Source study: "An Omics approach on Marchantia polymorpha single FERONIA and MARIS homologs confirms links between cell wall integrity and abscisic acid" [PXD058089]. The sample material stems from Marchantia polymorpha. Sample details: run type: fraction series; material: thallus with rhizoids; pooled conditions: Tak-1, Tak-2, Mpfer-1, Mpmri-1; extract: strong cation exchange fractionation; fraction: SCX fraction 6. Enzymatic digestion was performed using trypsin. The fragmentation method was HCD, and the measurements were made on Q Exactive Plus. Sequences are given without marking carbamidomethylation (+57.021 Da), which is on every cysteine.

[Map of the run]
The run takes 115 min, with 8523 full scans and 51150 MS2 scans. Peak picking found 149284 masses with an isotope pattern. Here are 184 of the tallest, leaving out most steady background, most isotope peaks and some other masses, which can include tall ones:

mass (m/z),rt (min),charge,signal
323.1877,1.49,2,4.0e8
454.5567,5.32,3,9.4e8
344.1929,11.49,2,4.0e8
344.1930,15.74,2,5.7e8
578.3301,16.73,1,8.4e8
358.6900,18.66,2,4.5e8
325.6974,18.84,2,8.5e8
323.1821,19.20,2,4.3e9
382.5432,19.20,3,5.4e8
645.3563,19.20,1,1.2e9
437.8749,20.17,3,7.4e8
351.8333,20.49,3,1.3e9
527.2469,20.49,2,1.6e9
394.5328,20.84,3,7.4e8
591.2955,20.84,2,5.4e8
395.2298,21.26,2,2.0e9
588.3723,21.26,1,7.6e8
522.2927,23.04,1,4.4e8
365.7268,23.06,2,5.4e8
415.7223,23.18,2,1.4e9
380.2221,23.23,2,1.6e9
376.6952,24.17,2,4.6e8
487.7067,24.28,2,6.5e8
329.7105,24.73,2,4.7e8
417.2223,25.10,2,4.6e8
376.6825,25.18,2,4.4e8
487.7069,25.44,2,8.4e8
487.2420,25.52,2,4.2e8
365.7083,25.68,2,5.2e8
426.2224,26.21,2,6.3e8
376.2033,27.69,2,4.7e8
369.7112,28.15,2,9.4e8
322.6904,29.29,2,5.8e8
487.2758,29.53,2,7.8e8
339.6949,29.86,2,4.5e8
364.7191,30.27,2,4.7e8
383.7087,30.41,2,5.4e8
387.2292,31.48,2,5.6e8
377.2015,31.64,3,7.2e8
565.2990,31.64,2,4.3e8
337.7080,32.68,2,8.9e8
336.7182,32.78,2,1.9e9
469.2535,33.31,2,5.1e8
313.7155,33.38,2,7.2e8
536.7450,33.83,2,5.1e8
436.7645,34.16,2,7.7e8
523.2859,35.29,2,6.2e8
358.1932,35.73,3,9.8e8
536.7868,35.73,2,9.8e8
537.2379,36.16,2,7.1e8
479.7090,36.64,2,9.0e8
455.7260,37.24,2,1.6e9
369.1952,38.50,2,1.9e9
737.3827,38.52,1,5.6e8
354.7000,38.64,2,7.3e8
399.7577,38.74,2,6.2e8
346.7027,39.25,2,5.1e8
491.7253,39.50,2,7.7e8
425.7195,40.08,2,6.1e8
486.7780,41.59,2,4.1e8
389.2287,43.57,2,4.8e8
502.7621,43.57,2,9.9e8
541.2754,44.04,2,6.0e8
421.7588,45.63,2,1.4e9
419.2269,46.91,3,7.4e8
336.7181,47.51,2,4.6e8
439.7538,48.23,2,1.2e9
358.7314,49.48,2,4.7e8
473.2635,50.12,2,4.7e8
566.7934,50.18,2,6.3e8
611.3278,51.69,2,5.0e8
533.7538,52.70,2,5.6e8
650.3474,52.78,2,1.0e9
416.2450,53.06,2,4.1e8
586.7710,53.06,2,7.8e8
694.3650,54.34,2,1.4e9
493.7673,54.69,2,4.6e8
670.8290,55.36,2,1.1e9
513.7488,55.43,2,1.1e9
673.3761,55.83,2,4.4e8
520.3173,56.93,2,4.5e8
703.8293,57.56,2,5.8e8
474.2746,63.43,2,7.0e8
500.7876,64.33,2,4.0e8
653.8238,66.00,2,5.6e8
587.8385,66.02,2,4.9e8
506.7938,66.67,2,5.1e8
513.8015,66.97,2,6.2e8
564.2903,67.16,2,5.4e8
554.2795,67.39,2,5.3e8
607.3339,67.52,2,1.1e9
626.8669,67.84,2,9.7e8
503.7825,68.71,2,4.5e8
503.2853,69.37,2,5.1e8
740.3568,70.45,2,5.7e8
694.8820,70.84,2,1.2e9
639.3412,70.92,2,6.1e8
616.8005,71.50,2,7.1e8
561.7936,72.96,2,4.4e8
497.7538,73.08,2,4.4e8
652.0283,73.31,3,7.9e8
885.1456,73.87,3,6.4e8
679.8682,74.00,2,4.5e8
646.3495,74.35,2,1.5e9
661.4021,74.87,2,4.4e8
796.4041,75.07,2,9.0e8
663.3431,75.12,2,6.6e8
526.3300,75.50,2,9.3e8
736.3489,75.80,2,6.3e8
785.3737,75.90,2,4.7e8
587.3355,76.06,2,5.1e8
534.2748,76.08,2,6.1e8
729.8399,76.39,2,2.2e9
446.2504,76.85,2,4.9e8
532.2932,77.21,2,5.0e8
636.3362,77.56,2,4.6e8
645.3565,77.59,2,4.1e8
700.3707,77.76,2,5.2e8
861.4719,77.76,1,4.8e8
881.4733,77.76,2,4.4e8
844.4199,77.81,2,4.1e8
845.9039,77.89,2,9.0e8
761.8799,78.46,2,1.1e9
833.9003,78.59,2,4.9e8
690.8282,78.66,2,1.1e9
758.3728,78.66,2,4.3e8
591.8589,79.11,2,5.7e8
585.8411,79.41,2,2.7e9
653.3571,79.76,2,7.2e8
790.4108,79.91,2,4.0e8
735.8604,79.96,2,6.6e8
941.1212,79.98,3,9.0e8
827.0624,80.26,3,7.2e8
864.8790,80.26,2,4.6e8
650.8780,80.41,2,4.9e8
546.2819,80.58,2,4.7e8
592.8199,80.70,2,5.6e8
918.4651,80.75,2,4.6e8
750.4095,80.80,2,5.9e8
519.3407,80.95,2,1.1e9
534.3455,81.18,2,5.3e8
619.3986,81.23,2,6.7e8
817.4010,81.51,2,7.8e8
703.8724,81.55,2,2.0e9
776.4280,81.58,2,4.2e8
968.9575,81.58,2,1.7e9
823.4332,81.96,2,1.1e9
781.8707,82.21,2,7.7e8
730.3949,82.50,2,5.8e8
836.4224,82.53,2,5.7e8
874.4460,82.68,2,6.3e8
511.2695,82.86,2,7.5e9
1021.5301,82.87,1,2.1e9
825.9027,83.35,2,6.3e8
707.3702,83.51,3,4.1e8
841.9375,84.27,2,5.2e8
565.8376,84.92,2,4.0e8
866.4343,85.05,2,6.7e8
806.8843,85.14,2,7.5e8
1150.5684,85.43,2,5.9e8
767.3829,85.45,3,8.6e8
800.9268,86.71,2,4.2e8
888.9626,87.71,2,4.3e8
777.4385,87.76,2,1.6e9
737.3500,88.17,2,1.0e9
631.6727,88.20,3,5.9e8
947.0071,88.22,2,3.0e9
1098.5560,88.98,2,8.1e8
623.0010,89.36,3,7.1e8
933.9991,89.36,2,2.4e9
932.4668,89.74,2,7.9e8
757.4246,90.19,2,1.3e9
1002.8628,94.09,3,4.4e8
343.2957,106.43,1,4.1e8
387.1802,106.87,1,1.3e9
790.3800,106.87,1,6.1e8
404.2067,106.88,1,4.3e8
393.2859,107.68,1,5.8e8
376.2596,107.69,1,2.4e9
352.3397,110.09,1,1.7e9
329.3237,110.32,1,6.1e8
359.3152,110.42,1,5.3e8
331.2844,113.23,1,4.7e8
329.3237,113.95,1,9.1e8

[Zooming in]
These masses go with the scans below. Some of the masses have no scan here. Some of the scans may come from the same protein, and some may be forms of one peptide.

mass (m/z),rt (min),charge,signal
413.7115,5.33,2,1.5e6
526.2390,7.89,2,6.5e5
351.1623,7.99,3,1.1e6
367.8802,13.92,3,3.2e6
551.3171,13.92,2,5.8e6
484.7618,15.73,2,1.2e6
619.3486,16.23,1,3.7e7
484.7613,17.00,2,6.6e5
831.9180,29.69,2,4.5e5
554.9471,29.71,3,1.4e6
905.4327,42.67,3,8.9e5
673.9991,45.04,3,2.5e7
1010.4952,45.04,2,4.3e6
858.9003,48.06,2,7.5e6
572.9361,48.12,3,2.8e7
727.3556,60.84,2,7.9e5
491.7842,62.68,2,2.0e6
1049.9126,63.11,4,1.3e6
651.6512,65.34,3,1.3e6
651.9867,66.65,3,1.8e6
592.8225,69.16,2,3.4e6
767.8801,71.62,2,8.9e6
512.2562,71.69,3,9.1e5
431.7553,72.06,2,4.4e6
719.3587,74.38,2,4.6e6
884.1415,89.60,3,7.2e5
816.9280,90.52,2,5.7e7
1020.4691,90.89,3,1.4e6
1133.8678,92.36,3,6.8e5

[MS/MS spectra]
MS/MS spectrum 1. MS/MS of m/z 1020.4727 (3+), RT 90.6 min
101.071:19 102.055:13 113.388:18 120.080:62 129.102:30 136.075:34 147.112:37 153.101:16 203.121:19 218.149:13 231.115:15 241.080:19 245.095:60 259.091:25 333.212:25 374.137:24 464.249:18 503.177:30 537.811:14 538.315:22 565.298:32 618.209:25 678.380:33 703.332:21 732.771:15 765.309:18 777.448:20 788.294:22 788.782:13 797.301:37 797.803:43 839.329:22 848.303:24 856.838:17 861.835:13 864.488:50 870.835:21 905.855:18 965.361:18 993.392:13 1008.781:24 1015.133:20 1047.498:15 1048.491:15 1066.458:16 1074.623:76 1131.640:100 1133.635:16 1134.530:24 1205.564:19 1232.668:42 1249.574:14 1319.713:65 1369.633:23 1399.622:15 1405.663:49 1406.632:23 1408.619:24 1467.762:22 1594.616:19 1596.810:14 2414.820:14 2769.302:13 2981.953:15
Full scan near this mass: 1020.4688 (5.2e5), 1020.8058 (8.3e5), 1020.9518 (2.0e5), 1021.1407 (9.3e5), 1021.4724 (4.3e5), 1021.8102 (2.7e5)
Annotation:
y1	147.112
y3	333.212
y4	464.249
y5	565.298
y6	678.380
y7	777.448
y8	864.488
y10	1074.623
y10(2+)	537.811
y11	1131.640
y12	1232.668
y13	1319.713
b2	245.095
b3	374.137
b4	503.177
b5	618.209
b7	848.303
b12(2+)	732.771
b13(2+)	797.301
b14(2+)	870.835
b17(2+)	993.392
y1-H2O	129.102
y25-NH3(2+)	1399.622
b13-H2O(2+)	788.294
b13-NH3(2+)	788.782
b14-H2O(2+)	861.835
b15-NH3(2+)	905.855
int(EE-H2O)	241.080
int(EE)	259.091
imm. E	102.055
imm. F	120.080
b13(2+)+i	797.803
Match: PM[Oxidation]EEDTEKTEEEEFSTGPLSVLTMSVK, probability 95%
From: Small nuclear ribonucleoprotein Sm D2 (Mp_3g10740, A0AAF6AZG7)

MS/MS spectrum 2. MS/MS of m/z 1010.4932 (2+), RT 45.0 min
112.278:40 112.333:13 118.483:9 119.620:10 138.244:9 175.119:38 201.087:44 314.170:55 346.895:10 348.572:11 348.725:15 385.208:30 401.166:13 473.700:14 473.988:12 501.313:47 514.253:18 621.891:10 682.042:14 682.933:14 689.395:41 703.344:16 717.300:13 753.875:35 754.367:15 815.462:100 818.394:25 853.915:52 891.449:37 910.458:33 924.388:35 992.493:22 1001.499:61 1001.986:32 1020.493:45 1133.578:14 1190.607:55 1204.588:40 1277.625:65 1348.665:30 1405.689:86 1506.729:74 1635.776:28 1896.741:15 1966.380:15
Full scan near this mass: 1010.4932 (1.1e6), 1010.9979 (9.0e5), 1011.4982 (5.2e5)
Annotation:
y1	175.119
y4	501.313
y6	689.395
y8	891.449
y9	1020.493
y10	1133.578
y11	1190.607
y12	1277.625
y13	1348.665
y14	1405.689
y14(2+)	703.344
y15	1506.729
y15(2+)	753.875
y16	1635.776
y16(2+)	818.394
y17(2+)	853.915
y18(2+)	910.458
b2	201.087
b3	314.170
b4	385.208
b5	514.253
precursor-H2O(2+)	1001.499
precursor-NH3(2+)	1001.986
int(DSTP)	401.166
Match: AEIAETGASGLESDSTPTKR, probability 99%
From: Kinesin-like calmodulin-binding protein (AXG93_4225s1170, A0A176WSK4)

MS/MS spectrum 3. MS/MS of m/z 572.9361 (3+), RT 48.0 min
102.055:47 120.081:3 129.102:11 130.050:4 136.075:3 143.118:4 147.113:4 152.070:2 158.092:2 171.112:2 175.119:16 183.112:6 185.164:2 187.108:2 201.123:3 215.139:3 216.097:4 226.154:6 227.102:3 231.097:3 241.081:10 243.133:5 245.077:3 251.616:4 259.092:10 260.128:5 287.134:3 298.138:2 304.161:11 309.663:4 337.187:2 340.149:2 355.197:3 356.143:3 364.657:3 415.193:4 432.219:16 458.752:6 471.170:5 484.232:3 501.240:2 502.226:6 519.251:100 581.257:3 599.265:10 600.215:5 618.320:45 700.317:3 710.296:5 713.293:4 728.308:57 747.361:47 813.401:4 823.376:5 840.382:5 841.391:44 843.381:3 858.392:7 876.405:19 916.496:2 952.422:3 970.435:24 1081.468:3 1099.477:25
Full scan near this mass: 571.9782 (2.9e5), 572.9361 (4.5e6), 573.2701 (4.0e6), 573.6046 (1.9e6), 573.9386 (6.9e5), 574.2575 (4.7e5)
Annotation:
y1	175.119
y2	304.161
y3	432.219
y4	519.251
y4(2+)	260.128
y5	618.320
y5(2+)	309.663
y6	747.361
y7	876.405
b2	226.154
b3	355.197
b5	599.265
b6	728.308
b6(2+)	364.657
b7	841.391
b8	970.435
b9	1099.477
y1-NH3	158.092
y2-NH3	287.134
y3-NH3	415.193
y4-H2O	501.240
y4-NH3	502.226
y4-NH3(2+)	251.616
y7-H2O	858.392
b3-H2O	337.187
b5-H2O	581.257
b6-H2O	710.296
b6-NH3(2+)	356.143
b7-H2O	823.376
b8-H2O	952.422
b9-H2O	1081.468
a6	700.317
a7	813.401
int(VS)	187.108
int(EL-CO)	215.139
int(SQ)	216.097
int(PE)	227.102
int(EE-CO)	231.097
int(EE-H2O)	241.081
int(EL)	243.133
int(ED)	245.077
int(EE)	259.092
int(PEED)	471.170
int(PEEDE)	600.215
int(PEEDEL)	713.293
imm. E	102.055
Match: KPEEDELEEVSQER, probability 99%
From: Kinesin-like calmodulin-binding protein (AXG93_4225s1170, A0A176WSK4)

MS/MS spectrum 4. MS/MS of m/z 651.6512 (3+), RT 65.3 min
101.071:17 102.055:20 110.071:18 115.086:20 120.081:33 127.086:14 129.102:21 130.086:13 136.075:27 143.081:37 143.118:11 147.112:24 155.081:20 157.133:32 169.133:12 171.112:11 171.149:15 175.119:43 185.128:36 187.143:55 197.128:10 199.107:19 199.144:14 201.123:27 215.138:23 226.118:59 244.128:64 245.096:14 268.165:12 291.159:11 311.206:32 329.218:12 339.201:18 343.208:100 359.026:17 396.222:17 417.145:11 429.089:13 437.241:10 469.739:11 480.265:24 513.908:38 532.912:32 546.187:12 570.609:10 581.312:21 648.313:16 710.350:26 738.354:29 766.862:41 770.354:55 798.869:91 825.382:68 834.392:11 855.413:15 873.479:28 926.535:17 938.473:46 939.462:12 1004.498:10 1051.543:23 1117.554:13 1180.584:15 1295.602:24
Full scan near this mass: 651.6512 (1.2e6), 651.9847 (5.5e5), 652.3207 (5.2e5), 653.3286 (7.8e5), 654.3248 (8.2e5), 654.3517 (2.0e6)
Annotation:
y1	175.119
y3	343.208
y4	480.265
y5	581.312
y5(2+)	291.159
y6	710.350
y7	825.382
y8	938.473
y8(2+)	469.739
y9	1051.543
y10	1180.584
y11	1295.602
y11(2+)	648.313
y13(2+)	770.354
y14(2+)	798.869
y15(2+)	855.413
y15(3+)	570.609
b2	143.081
b3	244.128
y13-CH4SO(2+)	738.354
y14-CH4SO(2+)	766.862
b3-H2O	226.118
b4-H2O	339.201
b5-H2O	396.222
a2	115.086
int(GP-CO)	127.086
int(IG-CO)	143.118
int(GP)	155.081
int(IG)	171.112
int(TI-CO)	187.143
int(TI-H2O)	197.128
int(TI)	215.138
int(PM[Oxidation])	245.096
int(IGP)	268.165
int(GPM[Oxidation]D)	417.145
imm. E	102.055
imm. H	110.071
Match: AATIGPM[Oxidation]DELLDETHPAR, probability 99%
From: Fe2OG dioxygenase domain-containing protein (AXG93_4448s1290, A0A176VCU7)

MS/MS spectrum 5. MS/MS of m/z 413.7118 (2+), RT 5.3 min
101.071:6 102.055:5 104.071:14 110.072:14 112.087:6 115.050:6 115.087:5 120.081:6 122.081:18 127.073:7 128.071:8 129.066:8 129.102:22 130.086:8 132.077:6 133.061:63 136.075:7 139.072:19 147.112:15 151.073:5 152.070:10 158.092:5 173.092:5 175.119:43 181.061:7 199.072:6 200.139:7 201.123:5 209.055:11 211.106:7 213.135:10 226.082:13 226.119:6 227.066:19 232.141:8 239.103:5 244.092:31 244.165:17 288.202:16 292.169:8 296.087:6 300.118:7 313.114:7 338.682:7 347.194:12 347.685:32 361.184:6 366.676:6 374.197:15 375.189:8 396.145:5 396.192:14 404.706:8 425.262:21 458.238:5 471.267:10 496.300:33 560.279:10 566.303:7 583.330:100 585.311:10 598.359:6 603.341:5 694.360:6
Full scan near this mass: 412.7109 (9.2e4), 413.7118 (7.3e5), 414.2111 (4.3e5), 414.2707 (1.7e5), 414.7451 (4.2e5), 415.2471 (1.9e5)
Annotation:
y1	175.119
y2	288.202
y3	425.262
y4	496.300
y5	583.330
y5(2+)	292.169
b2	244.092
y1-NH3	158.092
y5-NH3	566.303
y6-NH3	694.360
y6-H2O(2+)	347.194
y6-NH3(2+)	347.685
b2-H2O	226.082
b2-NH3	227.066
b3-H2O	313.114
precursor-H2O(2+)	404.706
imm. Q	101.071
imm. H	110.072
imm. R-NH3	112.087
Match: DQSAHIR, probability 99%
From: Kinesin-like calmodulin-binding protein (AXG93_4225s1170, A0A176WSK4)

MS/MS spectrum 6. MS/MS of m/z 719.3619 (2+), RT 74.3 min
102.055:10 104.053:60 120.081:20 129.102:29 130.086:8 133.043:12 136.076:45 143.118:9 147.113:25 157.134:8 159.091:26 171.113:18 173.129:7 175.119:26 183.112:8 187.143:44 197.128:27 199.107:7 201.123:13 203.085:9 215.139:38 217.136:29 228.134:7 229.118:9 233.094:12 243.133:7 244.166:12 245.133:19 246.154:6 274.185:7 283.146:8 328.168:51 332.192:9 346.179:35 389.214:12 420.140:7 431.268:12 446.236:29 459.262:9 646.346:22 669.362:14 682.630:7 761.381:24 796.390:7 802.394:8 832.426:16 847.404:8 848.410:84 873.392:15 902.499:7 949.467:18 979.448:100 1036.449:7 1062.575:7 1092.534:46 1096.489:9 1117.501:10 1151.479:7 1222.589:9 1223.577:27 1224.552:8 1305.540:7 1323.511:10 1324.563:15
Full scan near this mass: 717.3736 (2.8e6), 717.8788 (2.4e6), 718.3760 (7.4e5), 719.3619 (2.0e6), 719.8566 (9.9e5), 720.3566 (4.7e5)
Annotation:
y1	147.113
y3	332.192
y4	389.214
y5	446.236
y7	646.346
y8	761.381
y9	848.410
y10	979.448
y11	1092.534
y12	1223.577
b2	215.139
b3	346.179
b4	459.262
y1-H2O	129.102
y1-NH3	130.086
y2-NH3	201.123
b2-H2O	197.128
b3-H2O	328.168
a2	187.143
a4	431.268
int(LG-CO)	143.118
int(LG)	171.113
int(ML-CO)	217.136
int(LGG)	228.134
int(TM)	233.094
int(ML)	245.133
imm. M	104.053
Match: LTMLMSDSLGGNAK, probability 90%
From: Kinesin-like calmodulin-binding protein (AXG93_4225s1170, A0A176WSK4)

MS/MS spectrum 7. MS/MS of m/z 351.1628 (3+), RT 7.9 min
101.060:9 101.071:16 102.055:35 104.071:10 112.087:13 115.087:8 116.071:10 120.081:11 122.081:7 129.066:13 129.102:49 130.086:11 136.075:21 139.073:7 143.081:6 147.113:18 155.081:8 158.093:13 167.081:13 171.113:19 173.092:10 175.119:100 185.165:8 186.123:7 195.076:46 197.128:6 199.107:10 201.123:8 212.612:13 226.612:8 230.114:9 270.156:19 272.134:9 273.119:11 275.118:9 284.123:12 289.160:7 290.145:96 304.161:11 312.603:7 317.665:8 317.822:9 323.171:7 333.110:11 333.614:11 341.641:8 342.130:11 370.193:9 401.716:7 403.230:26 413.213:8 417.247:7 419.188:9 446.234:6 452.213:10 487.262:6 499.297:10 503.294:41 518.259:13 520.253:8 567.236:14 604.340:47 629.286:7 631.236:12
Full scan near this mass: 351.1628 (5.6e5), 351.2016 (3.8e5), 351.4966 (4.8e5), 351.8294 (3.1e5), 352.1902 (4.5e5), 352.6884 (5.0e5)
Annotation:
y1	175.119
y2	290.145
y3	403.230
y4	518.259
y1-NH3	158.093
y2-H2O	272.134
y2-NH3	273.119
y5-H2O	629.286
b5-H2O	631.236
a1	102.055
imm. R-NH3	112.087
Match: EM[Oxidation]KEDIDR, probability 75%
From: Kinesin-like calmodulin-binding protein (AXG93_4225s1170, A0A176WSK4), if the peptide is right

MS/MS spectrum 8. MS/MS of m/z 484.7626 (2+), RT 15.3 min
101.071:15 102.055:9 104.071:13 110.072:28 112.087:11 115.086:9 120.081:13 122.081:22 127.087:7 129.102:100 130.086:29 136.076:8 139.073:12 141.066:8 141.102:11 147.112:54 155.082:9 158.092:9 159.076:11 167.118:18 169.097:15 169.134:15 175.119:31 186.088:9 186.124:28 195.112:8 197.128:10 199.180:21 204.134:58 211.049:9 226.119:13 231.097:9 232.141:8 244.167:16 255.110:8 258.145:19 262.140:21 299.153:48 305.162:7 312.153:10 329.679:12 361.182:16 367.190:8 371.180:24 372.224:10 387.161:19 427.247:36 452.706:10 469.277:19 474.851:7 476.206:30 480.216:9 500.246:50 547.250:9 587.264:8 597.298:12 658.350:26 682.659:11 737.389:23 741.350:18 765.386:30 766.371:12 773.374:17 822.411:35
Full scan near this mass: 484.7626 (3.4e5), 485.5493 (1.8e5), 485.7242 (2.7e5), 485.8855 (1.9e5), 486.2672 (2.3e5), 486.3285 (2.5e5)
Annotation:
y1	147.112
y2	204.134
y4	372.224
y5	469.277
y8(2+)	427.247
b3	387.161
b4	500.246
b5	597.298
b5(2+)	299.153
b7	765.386
b8	822.411
y1-H2O	129.102
y1-NH3	130.086
y2-H2O	186.124
y3-NH3	258.145
b2-NH3	255.110
a7	737.389
int(PAG)	226.119
imm. R-NH3	112.087
Match: DRDLPPAGK, probability 99%
From: Kinesin-like calmodulin-binding protein (AXG93_4225s1170, A0A176WSK4)

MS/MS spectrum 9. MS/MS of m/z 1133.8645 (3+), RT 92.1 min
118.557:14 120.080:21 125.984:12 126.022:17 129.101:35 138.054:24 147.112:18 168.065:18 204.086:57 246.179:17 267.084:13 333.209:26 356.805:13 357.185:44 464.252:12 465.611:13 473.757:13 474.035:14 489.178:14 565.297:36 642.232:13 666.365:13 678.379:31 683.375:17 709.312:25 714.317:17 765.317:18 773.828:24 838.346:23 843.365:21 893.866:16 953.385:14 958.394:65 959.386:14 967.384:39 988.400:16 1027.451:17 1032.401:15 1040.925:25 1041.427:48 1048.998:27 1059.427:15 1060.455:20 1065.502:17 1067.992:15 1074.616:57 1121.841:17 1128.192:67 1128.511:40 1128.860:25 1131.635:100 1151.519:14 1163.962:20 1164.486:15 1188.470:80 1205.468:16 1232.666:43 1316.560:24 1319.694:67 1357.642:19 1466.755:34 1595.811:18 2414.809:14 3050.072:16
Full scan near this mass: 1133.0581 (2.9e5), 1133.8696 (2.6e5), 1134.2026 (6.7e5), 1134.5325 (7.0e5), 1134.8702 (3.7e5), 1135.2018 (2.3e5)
Against scan 1, the neutral mass is about 340.18 Da heavier. Shared peaks include scan 1's y3, y4, y5, y6, y10, y11, y12 and y13. Shifted by that mass, divided by the ion's charge: scan 1's b3 to 714.317 (b6 here), b4 to 843.365 (b7 here), b5 to 958.394 (b8 here), b7 to 1188.470 (b10 here), b13(2+) to 967.384 (b16(2+) here).
Annotation:
y1	147.112
y2	246.179
y3	333.209
y4	464.252
y5	565.297
y6	678.379
y10	1074.616
y11	1131.635
y12	1232.666
y13	1319.694
y14	1466.755
y15	1595.811
b3	357.185
b6	714.317
b7	843.365
b8	958.394
b9	1059.427
b10	1188.470
b11	1316.560
b12(2+)	709.312
b13(2+)	773.828
b14(2+)	838.346
b16(2+)	967.384
b17(2+)	1040.925
y1-H2O	129.101
b9-H2O	1041.427
b13-NH3(2+)	765.317
b15-H2O(2+)	893.866
b17-NH3(2+)	1032.401
precursor-NH3(3+)	1128.192
int(TEEE)	489.178
imm. F	120.080
Match: [Acetyl]-SARPMEEDTEKTEEEEFSTGPLSVLTMSVK, probability 99%
From: Small nuclear ribonucleoprotein Sm D2 (Mp_3g10740, A0AAF6AZG7)

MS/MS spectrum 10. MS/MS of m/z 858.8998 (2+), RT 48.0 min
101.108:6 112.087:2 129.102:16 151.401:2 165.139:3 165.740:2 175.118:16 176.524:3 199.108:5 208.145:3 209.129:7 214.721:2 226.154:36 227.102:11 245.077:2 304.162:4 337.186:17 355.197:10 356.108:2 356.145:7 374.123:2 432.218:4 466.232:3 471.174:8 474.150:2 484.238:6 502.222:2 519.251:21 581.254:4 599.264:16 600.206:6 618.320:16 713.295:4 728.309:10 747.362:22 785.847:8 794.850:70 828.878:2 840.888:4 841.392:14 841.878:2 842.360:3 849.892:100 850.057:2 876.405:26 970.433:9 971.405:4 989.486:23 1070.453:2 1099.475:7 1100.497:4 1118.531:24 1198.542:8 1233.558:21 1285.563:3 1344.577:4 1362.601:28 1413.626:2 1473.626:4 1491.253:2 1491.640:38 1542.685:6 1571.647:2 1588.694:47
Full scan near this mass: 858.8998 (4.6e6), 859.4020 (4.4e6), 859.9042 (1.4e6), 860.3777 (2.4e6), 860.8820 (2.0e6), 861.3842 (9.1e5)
The same neutral mass as scan 3, in a different charge state and at about the same time. Shared peaks include that scan's b9, y1, y2, y3, y4, y5, y6 and y7.
Annotation:
y1	175.118
y2	304.162
y3	432.218
y4	519.251
y5	618.320
y6	747.362
y7	876.405
y8	989.486
y9	1118.531
y10	1233.558
y11	1362.601
y12	1491.640
y13	1588.694
y13(2+)	794.850
b2	226.154
b3	355.197
b4	484.238
b5	599.264
b6	728.309
b7	841.392
b8	970.433
b9	1099.475
b10	1198.542
b11	1285.563
b12	1413.626
b13	1542.685
y4-NH3	502.222
y11-H2O	1344.577
y12-H2O	1473.626
y13-H2O(2+)	785.847
b2-H2O	208.145
b2-NH3	209.129
b3-H2O	337.186
b4-H2O	466.232
b5-H2O	581.254
a1	101.108
precursor-H2O(2+)	849.892
int(PE-CO)	199.108
int(PE)	227.102
int(ED)	245.077
int(PEE)	356.145
int(PEED)	471.174
int(PEEDEL)	713.295
imm. R-NH3	112.087
Match: KPEEDELEEVSQER, probability 99%
From: Kinesin-like calmodulin-binding protein (AXG93_4225s1170, A0A176WSK4)

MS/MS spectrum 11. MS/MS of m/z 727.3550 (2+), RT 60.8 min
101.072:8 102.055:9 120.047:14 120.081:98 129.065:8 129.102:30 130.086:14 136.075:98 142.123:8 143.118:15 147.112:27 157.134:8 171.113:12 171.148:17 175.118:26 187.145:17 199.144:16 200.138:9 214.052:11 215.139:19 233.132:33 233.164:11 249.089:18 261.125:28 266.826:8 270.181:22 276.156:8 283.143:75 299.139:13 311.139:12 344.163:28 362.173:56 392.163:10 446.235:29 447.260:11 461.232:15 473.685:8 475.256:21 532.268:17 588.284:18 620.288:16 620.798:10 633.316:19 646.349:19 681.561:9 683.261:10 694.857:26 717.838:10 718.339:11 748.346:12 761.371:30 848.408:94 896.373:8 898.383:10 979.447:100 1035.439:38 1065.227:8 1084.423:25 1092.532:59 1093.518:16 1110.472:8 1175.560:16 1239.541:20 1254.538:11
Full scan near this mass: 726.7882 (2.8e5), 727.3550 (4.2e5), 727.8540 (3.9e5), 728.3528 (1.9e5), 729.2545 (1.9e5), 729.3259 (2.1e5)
Compared with scan 6, the neutral mass is about 15.99 Da heavier. Recurring here: that scan's b2, y1, y5, y7, y8, y9, y10 and y11. Shifted by that mass: that scan's b3 to 362.173, b4 to 475.256.
Annotation:
y1	147.112
y5	446.235
y7	646.349
y8	761.371
y9	848.408
y10	979.447
y11	1092.532
y12(2+)	620.288
b2	215.139
b3	362.173
b4	475.256
y1-H2O	129.102
y1-NH3	130.086
y2-H2O	200.138
b3-H2O	344.163
b5-H2O	588.284
a2	187.145
a4	447.260
int(M[Oxidation]LM)	392.163
Match: LTM[Oxidation]LMSDSLGGNAK, probability 99%
From: Kinesin-like calmodulin-binding protein (AXG93_4225s1170, A0A176WSK4)

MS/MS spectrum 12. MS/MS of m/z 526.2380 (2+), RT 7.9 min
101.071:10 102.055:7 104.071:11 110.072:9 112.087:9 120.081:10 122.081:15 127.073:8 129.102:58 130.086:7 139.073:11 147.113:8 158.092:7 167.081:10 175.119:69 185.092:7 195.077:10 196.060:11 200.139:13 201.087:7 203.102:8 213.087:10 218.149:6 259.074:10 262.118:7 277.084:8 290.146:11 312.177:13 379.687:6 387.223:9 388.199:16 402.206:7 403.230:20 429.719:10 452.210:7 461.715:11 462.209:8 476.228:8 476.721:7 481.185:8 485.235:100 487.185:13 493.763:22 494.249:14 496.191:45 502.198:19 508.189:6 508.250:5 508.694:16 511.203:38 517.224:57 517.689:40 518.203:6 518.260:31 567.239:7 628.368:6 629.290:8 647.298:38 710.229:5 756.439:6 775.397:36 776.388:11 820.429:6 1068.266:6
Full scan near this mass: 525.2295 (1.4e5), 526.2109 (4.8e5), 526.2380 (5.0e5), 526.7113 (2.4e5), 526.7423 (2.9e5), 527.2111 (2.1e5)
Annotation:
y1	175.119
y2	290.146
y3	403.230
y4	518.260
y5	647.298
y6	775.397
y6(2+)	388.199
y7(2+)	461.715
b2	277.084
y1-NH3	158.092
y5-H2O	629.290
y6-NH3(2+)	379.687
y7-CH4SO(2+)	429.719
b2-CH4SO	213.087
b2-H2O	259.074
a1	102.055
imm. R-NH3	112.087
Match: EM[Oxidation]KEDIDR, probability 99%
From: Kinesin-like calmodulin-binding protein (AXG93_4225s1170, A0A176WSK4)

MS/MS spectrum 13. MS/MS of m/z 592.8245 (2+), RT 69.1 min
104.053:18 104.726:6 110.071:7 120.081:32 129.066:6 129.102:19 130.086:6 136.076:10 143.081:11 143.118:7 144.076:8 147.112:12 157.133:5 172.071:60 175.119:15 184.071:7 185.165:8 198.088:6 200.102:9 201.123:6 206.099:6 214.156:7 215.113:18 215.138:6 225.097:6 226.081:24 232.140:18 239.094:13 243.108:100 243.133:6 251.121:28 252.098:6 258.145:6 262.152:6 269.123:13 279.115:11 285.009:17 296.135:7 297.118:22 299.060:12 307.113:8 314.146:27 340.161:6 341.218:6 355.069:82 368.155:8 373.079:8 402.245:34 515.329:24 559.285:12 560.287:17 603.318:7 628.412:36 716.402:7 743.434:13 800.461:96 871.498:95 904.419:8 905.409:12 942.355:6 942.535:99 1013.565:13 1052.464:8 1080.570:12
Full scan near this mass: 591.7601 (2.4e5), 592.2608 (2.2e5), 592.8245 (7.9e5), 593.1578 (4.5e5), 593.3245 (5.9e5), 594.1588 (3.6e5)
Annotation:
y1	175.119
y2	232.140
y4	402.245
y5	515.329
y6	628.412
y7	743.434
y8	800.461
y9	871.498
y10	942.535
y11	1013.565
b2	172.071
b3	243.108
b4	314.146
b3-H2O	225.097
b3-NH3	226.081
b4-H2O	296.135
b4-NH3	297.118
b5-NH3	368.155
a2	144.076
a3	215.113
int(GA)	129.066
int(AA)	143.081
int(GAA)	200.102
int(LGIG)	341.218
Match: NGAAAGDILGIGR, probability 99%
From: Vacuolar protein sorting-associated protein 41 homolog (Mp_6g00750, A0AAF6BM62)

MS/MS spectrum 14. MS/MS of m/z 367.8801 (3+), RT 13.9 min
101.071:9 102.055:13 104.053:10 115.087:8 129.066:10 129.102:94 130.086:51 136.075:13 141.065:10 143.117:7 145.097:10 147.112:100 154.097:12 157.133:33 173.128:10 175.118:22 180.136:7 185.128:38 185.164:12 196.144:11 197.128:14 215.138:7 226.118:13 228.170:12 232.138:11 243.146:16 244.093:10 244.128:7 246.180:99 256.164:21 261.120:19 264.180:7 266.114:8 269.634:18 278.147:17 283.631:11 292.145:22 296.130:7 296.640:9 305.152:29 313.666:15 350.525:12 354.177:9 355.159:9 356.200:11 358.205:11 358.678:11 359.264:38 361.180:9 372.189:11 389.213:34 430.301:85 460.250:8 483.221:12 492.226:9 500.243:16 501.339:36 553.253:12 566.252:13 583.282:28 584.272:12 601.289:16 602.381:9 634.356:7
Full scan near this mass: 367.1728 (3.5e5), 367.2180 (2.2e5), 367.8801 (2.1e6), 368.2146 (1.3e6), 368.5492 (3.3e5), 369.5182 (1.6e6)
Annotation:
y1	147.112
y2	246.180
y3	359.264
y3(2+)	180.136
y4	430.301
y5	501.339
y6	602.381
b2	243.146
b3	372.189
b4	500.243
b5	601.289
y1-H2O	129.102
y1-NH3	130.086
y2-H2O	228.170
b2-NH3	226.118
b3-H2O	354.177
b3-NH3	355.159
b4-NH3	483.221
b5-H2O	583.282
b5-NH3	584.272
b5-H2O(2+)	292.145
int(AI-CO)	157.133
int(AI)	185.128
int(NE)	244.093
int(TAA)	244.128
int(AAI)	256.164
imm. Q	101.071
imm. E	102.055
Match: KNEQTAAIVK, probability 99%
From: Kinesin-like calmodulin-binding protein (AXG93_4225s1170, A0A176WSK4)

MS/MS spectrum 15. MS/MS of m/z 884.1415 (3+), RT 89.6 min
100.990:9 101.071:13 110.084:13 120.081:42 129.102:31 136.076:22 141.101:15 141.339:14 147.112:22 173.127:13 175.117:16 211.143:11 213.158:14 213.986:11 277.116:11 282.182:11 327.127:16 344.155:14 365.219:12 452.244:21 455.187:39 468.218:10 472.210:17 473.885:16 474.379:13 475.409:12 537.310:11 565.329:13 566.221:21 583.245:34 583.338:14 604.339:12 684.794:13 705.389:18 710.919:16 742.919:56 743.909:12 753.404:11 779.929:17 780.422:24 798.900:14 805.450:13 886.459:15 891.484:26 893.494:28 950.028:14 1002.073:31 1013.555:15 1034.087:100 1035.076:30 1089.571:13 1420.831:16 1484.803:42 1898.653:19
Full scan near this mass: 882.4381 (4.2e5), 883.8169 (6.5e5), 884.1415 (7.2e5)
Annotation:
y1	147.112
y3	365.219
y13	1484.803
y13(2+)	742.919
y16(2+)	893.494
y17(2+)	950.028
y19(2+)	1034.087
b3	327.127
b4	455.187
b5	583.245
y1-H2O	129.102
y9-NH3	1089.571
y13-CH4SO	1420.831
y13-CH4SO(2+)	710.919
b5-NH3	566.221
int(IP)	211.143
int(VL)	213.158
int(EF)	277.116
int(PAL)	282.182
int(PNQQ)	468.218
imm. Q	101.071
imm. F	120.081
Match: DPNQQPALSTIPPALRPM[Oxidation]VLEFAK picked at isotope +1, probability 85%
From: Fe2OG dioxygenase domain-containing protein (AXG93_4448s1290, A0A176VCU7)

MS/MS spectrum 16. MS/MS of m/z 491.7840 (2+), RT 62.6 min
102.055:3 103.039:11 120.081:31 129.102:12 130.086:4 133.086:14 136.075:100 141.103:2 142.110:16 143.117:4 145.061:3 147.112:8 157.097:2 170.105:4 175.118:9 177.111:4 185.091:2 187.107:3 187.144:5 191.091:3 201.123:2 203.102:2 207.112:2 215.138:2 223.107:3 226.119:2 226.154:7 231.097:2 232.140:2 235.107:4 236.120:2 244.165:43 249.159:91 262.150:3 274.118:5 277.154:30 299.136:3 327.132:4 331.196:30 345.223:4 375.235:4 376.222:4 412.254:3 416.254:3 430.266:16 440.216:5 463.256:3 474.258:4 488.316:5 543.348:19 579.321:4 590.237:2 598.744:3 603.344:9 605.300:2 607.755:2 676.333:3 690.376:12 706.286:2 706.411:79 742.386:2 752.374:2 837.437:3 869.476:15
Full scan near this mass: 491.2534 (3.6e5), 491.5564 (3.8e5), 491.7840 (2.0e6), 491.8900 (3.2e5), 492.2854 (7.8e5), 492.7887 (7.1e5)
Annotation:
y1	147.112
y2	244.165
y3	331.196
y4	430.266
y5	543.348
y6	706.411
y7	869.476
b2	277.154
b3	440.216
y1-H2O	129.102
y1-NH3	130.086
y2-H2O	226.154
y4-H2O	412.254
a2	249.159
int(SP-CO)	157.097
int(SP)	185.091
int(VS)	187.107
int(YY-CO)	299.136
int(YY)	327.132
int(YIV)	376.222
int(YIVS)	463.256
imm. Y	136.075
Match: LYYIVSPK, probability 99%
From: Vacuolar protein sorting-associated protein 41 homolog (Mp_6g00750, A0AAF6BM62)
Probably co-isolated: GSFSDIISR/2 at m/z 491.25, with b2 145.061, y1 175.118, y2 262.150, y3 375.235, y4 488.316, y5 603.344, y6 690.376

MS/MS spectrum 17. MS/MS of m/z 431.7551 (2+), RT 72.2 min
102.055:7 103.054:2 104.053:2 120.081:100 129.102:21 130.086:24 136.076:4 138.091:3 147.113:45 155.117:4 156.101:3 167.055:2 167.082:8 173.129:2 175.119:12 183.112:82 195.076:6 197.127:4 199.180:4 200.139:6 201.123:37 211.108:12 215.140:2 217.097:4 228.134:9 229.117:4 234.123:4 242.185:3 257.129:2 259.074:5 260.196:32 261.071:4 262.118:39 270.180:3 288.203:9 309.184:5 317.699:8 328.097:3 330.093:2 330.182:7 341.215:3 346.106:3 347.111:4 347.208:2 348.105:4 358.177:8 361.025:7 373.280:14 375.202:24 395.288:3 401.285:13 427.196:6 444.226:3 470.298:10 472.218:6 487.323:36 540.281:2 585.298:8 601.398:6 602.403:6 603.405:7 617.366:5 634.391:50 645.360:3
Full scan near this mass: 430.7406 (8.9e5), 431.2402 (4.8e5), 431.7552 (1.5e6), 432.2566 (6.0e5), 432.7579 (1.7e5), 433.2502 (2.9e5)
Annotation:
y1	147.113
y2	260.196
y3	373.280
y4	487.323
y5	634.391
y5(2+)	317.699
b2	229.117
y1-H2O	129.102
y1-NH3	130.086
y2-H2O	242.185
y4-NH3	470.298
y5-NH3	617.366
y5-NH3(2+)	309.184
b2-H2O	211.108
b3-H2O	358.177
b4-H2O	472.218
b5-H2O	585.298
a1	102.055
a2	201.123
int(NI-CO)	200.139
int(NI)	228.134
int(FN-CO)	234.123
int(FN)	262.118
int(NIL)	341.215
int(FNI)	375.202
imm. F	120.081
Match: EVFNILK, probability 98%
From: Kinesin-like calmodulin-binding protein (AXG93_4225s1170, A0A176WSK4)

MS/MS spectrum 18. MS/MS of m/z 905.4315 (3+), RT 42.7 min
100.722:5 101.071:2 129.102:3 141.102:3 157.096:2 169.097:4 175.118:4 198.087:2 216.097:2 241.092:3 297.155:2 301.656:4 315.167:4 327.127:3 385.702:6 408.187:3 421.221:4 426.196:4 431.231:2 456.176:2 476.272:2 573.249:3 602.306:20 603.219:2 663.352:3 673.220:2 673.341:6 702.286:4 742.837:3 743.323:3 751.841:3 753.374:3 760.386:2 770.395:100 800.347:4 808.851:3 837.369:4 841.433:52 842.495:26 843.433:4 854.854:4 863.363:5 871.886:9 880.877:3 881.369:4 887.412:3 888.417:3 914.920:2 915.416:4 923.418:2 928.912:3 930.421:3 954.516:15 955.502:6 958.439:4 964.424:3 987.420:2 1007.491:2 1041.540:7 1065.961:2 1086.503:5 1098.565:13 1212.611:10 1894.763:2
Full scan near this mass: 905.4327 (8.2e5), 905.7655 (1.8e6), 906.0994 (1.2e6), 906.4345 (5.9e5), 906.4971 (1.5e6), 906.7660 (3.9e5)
Annotation:
y1	175.118
y5	602.306
y5(2+)	301.656
y6	673.341
y7	770.395
y7(2+)	385.702
y8	841.433
y8(2+)	421.221
y9	954.516
y10	1041.540
y11	1098.565
y12	1212.611
b2	157.096
b4	315.167
b6	573.249
b7	702.286
b9	887.412
b10	958.439
b11	1086.503
b15(2+)	751.841
b16(2+)	808.851
b17(2+)	837.369
b18(2+)	880.877
y7-NH3	753.374
b4-H2O	297.155
b5-H2O	426.196
b15-H2O(2+)	742.837
b15-NH3(2+)	743.323
b16-NH3(2+)	800.347
b18-H2O(2+)	871.886
b19-NH3(2+)	928.912
b20-NH3(2+)	964.424
a2	129.102
int(AP-CO)	141.102
int(AP)	169.097
int(QS-H2O)	198.087
int(QS)	216.097
imm. Q	101.071
b9+i	888.417
Match: VGGTEEEGKAQSNSQNGSIAPAPAMQR, probability 99%
From: Vacuolar protein sorting-associated protein 41 homolog (Mp_6g00750, A0AAF6BM62)

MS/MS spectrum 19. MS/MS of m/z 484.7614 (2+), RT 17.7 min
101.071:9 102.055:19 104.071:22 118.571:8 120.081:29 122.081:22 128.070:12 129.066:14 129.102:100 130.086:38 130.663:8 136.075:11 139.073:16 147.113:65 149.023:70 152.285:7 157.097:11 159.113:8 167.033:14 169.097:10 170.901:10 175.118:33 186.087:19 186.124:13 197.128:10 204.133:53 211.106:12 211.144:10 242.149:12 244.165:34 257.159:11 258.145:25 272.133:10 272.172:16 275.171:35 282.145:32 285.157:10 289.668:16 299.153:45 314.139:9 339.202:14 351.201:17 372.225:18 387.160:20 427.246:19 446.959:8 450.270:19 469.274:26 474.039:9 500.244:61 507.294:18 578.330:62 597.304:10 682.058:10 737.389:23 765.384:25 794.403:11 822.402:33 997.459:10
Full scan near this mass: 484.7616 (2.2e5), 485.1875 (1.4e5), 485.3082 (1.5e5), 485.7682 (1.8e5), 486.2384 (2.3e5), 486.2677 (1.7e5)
Same precursor as scan 8, but 2 min later. The peaks in common include scan 8's b5(2+), b7, b8, y1, y2, y4, y5 and y8(2+).
Annotation:
y1	147.113
y2	204.133
y3	275.171
y4	372.225
y5	469.274
y8(2+)	427.246
b2	272.133
b3	387.160
b4	500.244
b5	597.304
b5(2+)	299.153
b7	765.384
b8	822.402
y1-H2O	129.102
y1-NH3	130.086
y2-H2O	186.124
y3-H2O	257.159
y3-NH3	258.145
a7	737.389
Match: DRDLPPAGK, probability 99%
From: Kinesin-like calmodulin-binding protein (AXG93_4225s1170, A0A176WSK4)

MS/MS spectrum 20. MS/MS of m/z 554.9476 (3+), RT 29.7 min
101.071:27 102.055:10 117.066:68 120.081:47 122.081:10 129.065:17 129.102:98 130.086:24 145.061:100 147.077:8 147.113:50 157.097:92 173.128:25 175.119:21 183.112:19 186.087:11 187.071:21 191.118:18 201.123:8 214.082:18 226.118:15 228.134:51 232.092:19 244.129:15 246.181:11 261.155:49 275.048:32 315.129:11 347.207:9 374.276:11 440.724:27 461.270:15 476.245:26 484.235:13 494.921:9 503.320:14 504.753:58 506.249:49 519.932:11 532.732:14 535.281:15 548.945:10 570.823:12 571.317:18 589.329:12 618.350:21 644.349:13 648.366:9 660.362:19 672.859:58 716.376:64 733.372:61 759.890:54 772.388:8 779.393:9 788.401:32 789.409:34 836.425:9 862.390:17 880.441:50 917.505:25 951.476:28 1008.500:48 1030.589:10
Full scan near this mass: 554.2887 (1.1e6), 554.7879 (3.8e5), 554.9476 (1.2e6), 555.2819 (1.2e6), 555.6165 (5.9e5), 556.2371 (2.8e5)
Annotation:
y1	147.113
y2	261.155
y4	461.270
y5	589.329
y6	660.362
y7	789.409
y8	917.505
y9	1030.589
y11(2+)	644.349
y12(2+)	672.859
y13(2+)	716.376
y14(2+)	759.890
y15(2+)	788.401
b2	145.061
b3	232.092
y1-H2O	129.102
y1-NH3	130.086
y2-NH3	244.129
y5-H2O	571.317
y7-NH3	772.388
y10-H2O(2+)	570.823
y15-H2O(2+)	779.393
b3-H2O	214.082
a2	117.066
precursor-H2O(3+)	548.945
int(SI-CO)	173.128
int(SI-H2O)	183.112
int(GE)	187.071
int(SI)	201.123
int(GEQ)	315.129
imm. Q	101.071
imm. E	102.055
Match: SGSSGEQLKEAQSINK, probability 99%
From: Kinesin-like calmodulin-binding protein (AXG93_4225s1170, A0A176WSK4)
Probably co-isolated: VGAFDDEKVK/2 at m/z 554.29, with b2 157.097, b3 228.134, y2 246.181, y3 374.276, y4 503.320, y6 733.372, b8 862.390, y7 880.441, y8 951.476, y9 1008.500

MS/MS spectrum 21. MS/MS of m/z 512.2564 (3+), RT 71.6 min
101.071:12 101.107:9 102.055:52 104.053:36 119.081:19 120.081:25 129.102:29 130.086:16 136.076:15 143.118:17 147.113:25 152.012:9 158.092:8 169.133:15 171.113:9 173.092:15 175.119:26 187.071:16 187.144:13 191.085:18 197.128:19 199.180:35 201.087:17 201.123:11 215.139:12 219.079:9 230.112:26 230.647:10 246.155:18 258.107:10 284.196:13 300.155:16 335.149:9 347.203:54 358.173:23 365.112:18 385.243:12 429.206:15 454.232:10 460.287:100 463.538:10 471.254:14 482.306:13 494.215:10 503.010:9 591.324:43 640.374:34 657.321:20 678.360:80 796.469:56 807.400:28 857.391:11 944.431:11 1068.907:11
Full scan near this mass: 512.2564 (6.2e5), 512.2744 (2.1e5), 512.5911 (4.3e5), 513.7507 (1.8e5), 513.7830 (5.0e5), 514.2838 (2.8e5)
Annotation:
y1	175.119
y2	246.155
y3	347.203
y4	460.287
y4(2+)	230.647
y5	591.324
y6	678.360
y7	807.400
b2	230.112
b3	358.173
b4	471.254
b6	657.321
b8	857.391
b9	944.431
y1-NH3	158.092
b4-NH3	454.232
int(LG-CO)	143.118
int(LG)	171.113
int(TA)	173.092
int(GE)	187.071
int(LT-CO)	187.144
int(SM-CO)	191.085
int(LT-H2O)	197.128
int(EA)	201.087
int(LT)	215.139
int(SM)	219.079
int(GEA)	258.107
int(LGE)	300.155
imm. Q	101.071
imm. E	102.055
imm. M	104.053
Match: TQQLGEAESMLTAR, probability 99%
From: Kinesin-like calmodulin-binding protein (AXG93_4225s1170, A0A176WSK4)
Probably co-isolated: ILGVSAPPIR/2 at m/z 511.82, with b3 284.196, y4 482.306, y6 640.374, y8 796.469

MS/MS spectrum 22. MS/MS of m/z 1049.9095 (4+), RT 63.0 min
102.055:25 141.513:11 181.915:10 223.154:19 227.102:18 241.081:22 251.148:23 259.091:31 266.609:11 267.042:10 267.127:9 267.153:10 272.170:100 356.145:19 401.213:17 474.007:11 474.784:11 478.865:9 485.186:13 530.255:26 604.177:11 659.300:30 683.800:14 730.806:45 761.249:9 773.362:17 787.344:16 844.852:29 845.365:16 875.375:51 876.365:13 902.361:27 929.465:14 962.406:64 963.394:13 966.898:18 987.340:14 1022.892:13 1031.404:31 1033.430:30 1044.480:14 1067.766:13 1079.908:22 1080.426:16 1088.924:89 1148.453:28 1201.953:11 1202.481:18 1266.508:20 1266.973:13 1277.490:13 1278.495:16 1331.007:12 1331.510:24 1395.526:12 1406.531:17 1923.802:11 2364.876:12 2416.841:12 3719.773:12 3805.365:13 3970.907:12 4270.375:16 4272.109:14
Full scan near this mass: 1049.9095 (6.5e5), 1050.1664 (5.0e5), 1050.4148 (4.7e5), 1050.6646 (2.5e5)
Annotation:
y2	272.170
y3	401.213
y4	530.255
y5	659.300
y7	875.375
y8	962.406
y9	1033.430
y10	1148.453
y11	1277.490
y12	1406.531
b2	251.148
b8	773.362
b10	929.465
b11	1044.480
b15(2+)	730.806
b16(2+)	787.344
b17(2+)	844.852
b18(2+)	902.361
b19(2+)	966.898
b20(2+)	1031.404
b21(2+)	1088.924
b23(2+)	1201.953
b24(2+)	1266.508
b25(2+)	1331.007
b26(2+)	1395.526
b21-H2O(2+)	1079.908
a2	223.154
int(PE)	227.102
int(EE-H2O)	241.081
int(EE)	259.091
int(PEE)	356.145
int(PEEE)	485.186
imm. E	102.055
y11+i	1278.495
b25(2+)+i	1331.510
Match: HIGAAAHDGVDGDDELDDEEDPEEEEEEDASSEEEEPR picked at isotope +1, probability 99%
From: Vacuolar protein sorting-associated protein 41 homolog (Mp_6g00750, A0AAF6BM62)

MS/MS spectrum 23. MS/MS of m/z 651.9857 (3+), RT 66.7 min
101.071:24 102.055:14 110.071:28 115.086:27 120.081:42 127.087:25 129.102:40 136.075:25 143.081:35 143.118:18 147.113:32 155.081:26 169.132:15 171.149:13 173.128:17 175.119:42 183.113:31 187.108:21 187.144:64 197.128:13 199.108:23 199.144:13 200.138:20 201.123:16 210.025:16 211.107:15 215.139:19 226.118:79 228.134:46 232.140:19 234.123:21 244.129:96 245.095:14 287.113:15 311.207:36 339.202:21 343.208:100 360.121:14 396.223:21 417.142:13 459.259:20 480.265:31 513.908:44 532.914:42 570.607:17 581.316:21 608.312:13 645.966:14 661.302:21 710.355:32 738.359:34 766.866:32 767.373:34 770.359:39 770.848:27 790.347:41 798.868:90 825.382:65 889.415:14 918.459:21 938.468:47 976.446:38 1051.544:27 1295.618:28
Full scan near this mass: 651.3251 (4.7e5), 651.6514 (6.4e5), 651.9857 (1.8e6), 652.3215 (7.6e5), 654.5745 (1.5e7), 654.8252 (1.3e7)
Annotation:
y1	175.119
y3	343.208
y4	480.265
y5	581.316
y6	710.355
y7	825.382
y8	938.468
y9	1051.544
y11	1295.618
y13(2+)	770.359
y14(2+)	798.868
y15(3+)	570.607
b2	143.081
b3	244.129
y13-CH4SO(2+)	738.359
y14-CH4SO(2+)	766.866
y14-NH3(2+)	790.347
b3-H2O	226.118
b4-H2O	339.202
b5-H2O	396.223
a2	115.086
int(GP-CO)	127.087
int(GP)	155.081
int(TI-CO)	187.144
int(TI-H2O)	197.128
int(TI)	215.139
int(PM[Oxidation])	245.095
int(PM[Oxidation]D)	360.121
int(GPM[Oxidation]D)	417.142
imm. E	102.055
imm. H	110.071
y14-CH4SO(2+)+i	767.373
Match: AATIGPM[Oxidation]DELLDETHPAR picked at isotope +1, probability 95%
From: Fe2OG dioxygenase domain-containing protein (AXG93_4448s1290, A0A176VCU7)

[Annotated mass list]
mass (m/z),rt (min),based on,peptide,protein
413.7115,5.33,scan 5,DQSAHIR,Kinesin-like calmodulin-binding protein (A0A176WSK4)
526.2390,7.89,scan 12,EM[Oxidation]KEDIDR,Kinesin-like calmodulin-binding protein (A0A176WSK4)
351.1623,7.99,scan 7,EM[Oxidation]KEDIDR (uncertain),"Kinesin-like calmodulin-binding protein (A0A176WSK4), if the peptide is right"
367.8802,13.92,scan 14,KNEQTAAIVK,Kinesin-like calmodulin-binding protein (A0A176WSK4)
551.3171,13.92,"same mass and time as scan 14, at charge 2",KNEQTAAIVK,Kinesin-like calmodulin-binding protein (A0A176WSK4)
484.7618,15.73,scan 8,DRDLPPAGK,Kinesin-like calmodulin-binding protein (A0A176WSK4)
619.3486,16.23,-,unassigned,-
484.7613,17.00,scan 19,DRDLPPAGK,Kinesin-like calmodulin-binding protein (A0A176WSK4)
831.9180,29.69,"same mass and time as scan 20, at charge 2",SGSSGEQLKEAQSINK,Kinesin-like calmodulin-binding protein (A0A176WSK4)
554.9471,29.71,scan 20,SGSSGEQLKEAQSINK,Kinesin-like calmodulin-binding protein (A0A176WSK4)
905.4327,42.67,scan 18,VGGTEEEGKAQSNSQNGSIAPAPAMQR,Vacuolar protein sorting-associated protein 41 homolog (A0AAF6BM62)
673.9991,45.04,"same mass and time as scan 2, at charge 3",AEIAETGASGLESDSTPTKR,Kinesin-like calmodulin-binding protein (A0A176WSK4)
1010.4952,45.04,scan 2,AEIAETGASGLESDSTPTKR,Kinesin-like calmodulin-binding protein (A0A176WSK4)
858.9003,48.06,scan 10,KPEEDELEEVSQER,Kinesin-like calmodulin-binding protein (A0A176WSK4)
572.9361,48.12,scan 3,KPEEDELEEVSQER,Kinesin-like calmodulin-binding protein (A0A176WSK4)
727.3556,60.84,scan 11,LTM[Oxidation]LMSDSLGGNAK,Kinesin-like calmodulin-binding protein (A0A176WSK4)
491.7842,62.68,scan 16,LYYIVSPK,Vacuolar protein sorting-associated protein 41 homolog (A0AAF6BM62)
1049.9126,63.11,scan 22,HIGAAAHDGVDGDDELDDEEDPEEEEEEDASSEEEEPR picked at isotope +1,Vacuolar protein sorting-associated protein 41 homolog (A0AAF6BM62)
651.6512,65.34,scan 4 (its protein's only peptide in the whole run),AATIGPM[Oxidation]DELLDETHPAR,Fe2OG dioxygenase domain-containing protein (A0A176VCU7) (rests on one peptide)
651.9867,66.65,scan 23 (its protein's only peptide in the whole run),AATIGPM[Oxidation]DELLDETHPAR picked at isotope +1,Fe2OG dioxygenase domain-containing protein (A0A176VCU7) (rests on one peptide)
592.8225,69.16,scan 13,NGAAAGDILGIGR,Vacuolar protein sorting-associated protein 41 homolog (A0AAF6BM62)
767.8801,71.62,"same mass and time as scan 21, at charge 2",TQQLGEAESMLTAR,Kinesin-like calmodulin-binding protein (A0A176WSK4)
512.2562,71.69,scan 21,TQQLGEAESMLTAR,Kinesin-like calmodulin-binding protein (A0A176WSK4)
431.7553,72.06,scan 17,EVFNILK,Kinesin-like calmodulin-binding protein (A0A176WSK4)
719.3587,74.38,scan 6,LTMLMSDSLGGNAK,Kinesin-like calmodulin-binding protein (A0A176WSK4)
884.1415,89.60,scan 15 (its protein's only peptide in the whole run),DPNQQPALSTIPPALRPM[Oxidation]VLEFAK picked at isotope +1,Fe2OG dioxygenase domain-containing protein (A0A176VCU7) (rests on one peptide)
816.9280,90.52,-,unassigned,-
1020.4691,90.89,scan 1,PM[Oxidation]EEDTEKTEEEEFSTGPLSVLTMSVK,Small nuclear ribonucleoprotein Sm D2 (A0AAF6AZG7)
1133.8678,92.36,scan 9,[Acetyl]-SARPMEEDTEKTEEEEFSTGPLSVLTMSVK,Small nuclear ribonucleoprotein Sm D2 (A0AAF6AZG7)

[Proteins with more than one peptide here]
- Scans 1 and 9: 2 peptides of Small nuclear ribonucleoprotein Sm D2 (Mp_3g10740, A0AAF6AZG7). These scans cover residues 2-31 of its 108 residues.
- Scans 2, 3, 5, 6, 8, 10, 11, 12, 14, 17, 19, 20 and 21: 10 peptides of Kinesin-like calmodulin-binding protein (AXG93_4225s1170, A0A176WSK4). These scans cover residues 866-885, 896-911, 992-1005, 1024-1041, 1180-1186, 1314-1329, 1355-1368 and 1428-1441 of its 1457 residues. Scan 7 may belong here too.
- Scans 4, 15 and 23: 2 peptides of Fe2OG dioxygenase domain-containing protein (AXG93_4448s1290, A0A176VCU7). These scans cover residues 112-135 and 268-285 of its 316 residues.
- Scans 13, 16, 18 and 22: 4 peptides of Vacuolar protein sorting-associated protein 41 homolog (Mp_6g00750, A0AAF6BM62). These scans cover residues 5-42, 264-276, 403-410 and 847-873 of its 1012 residues.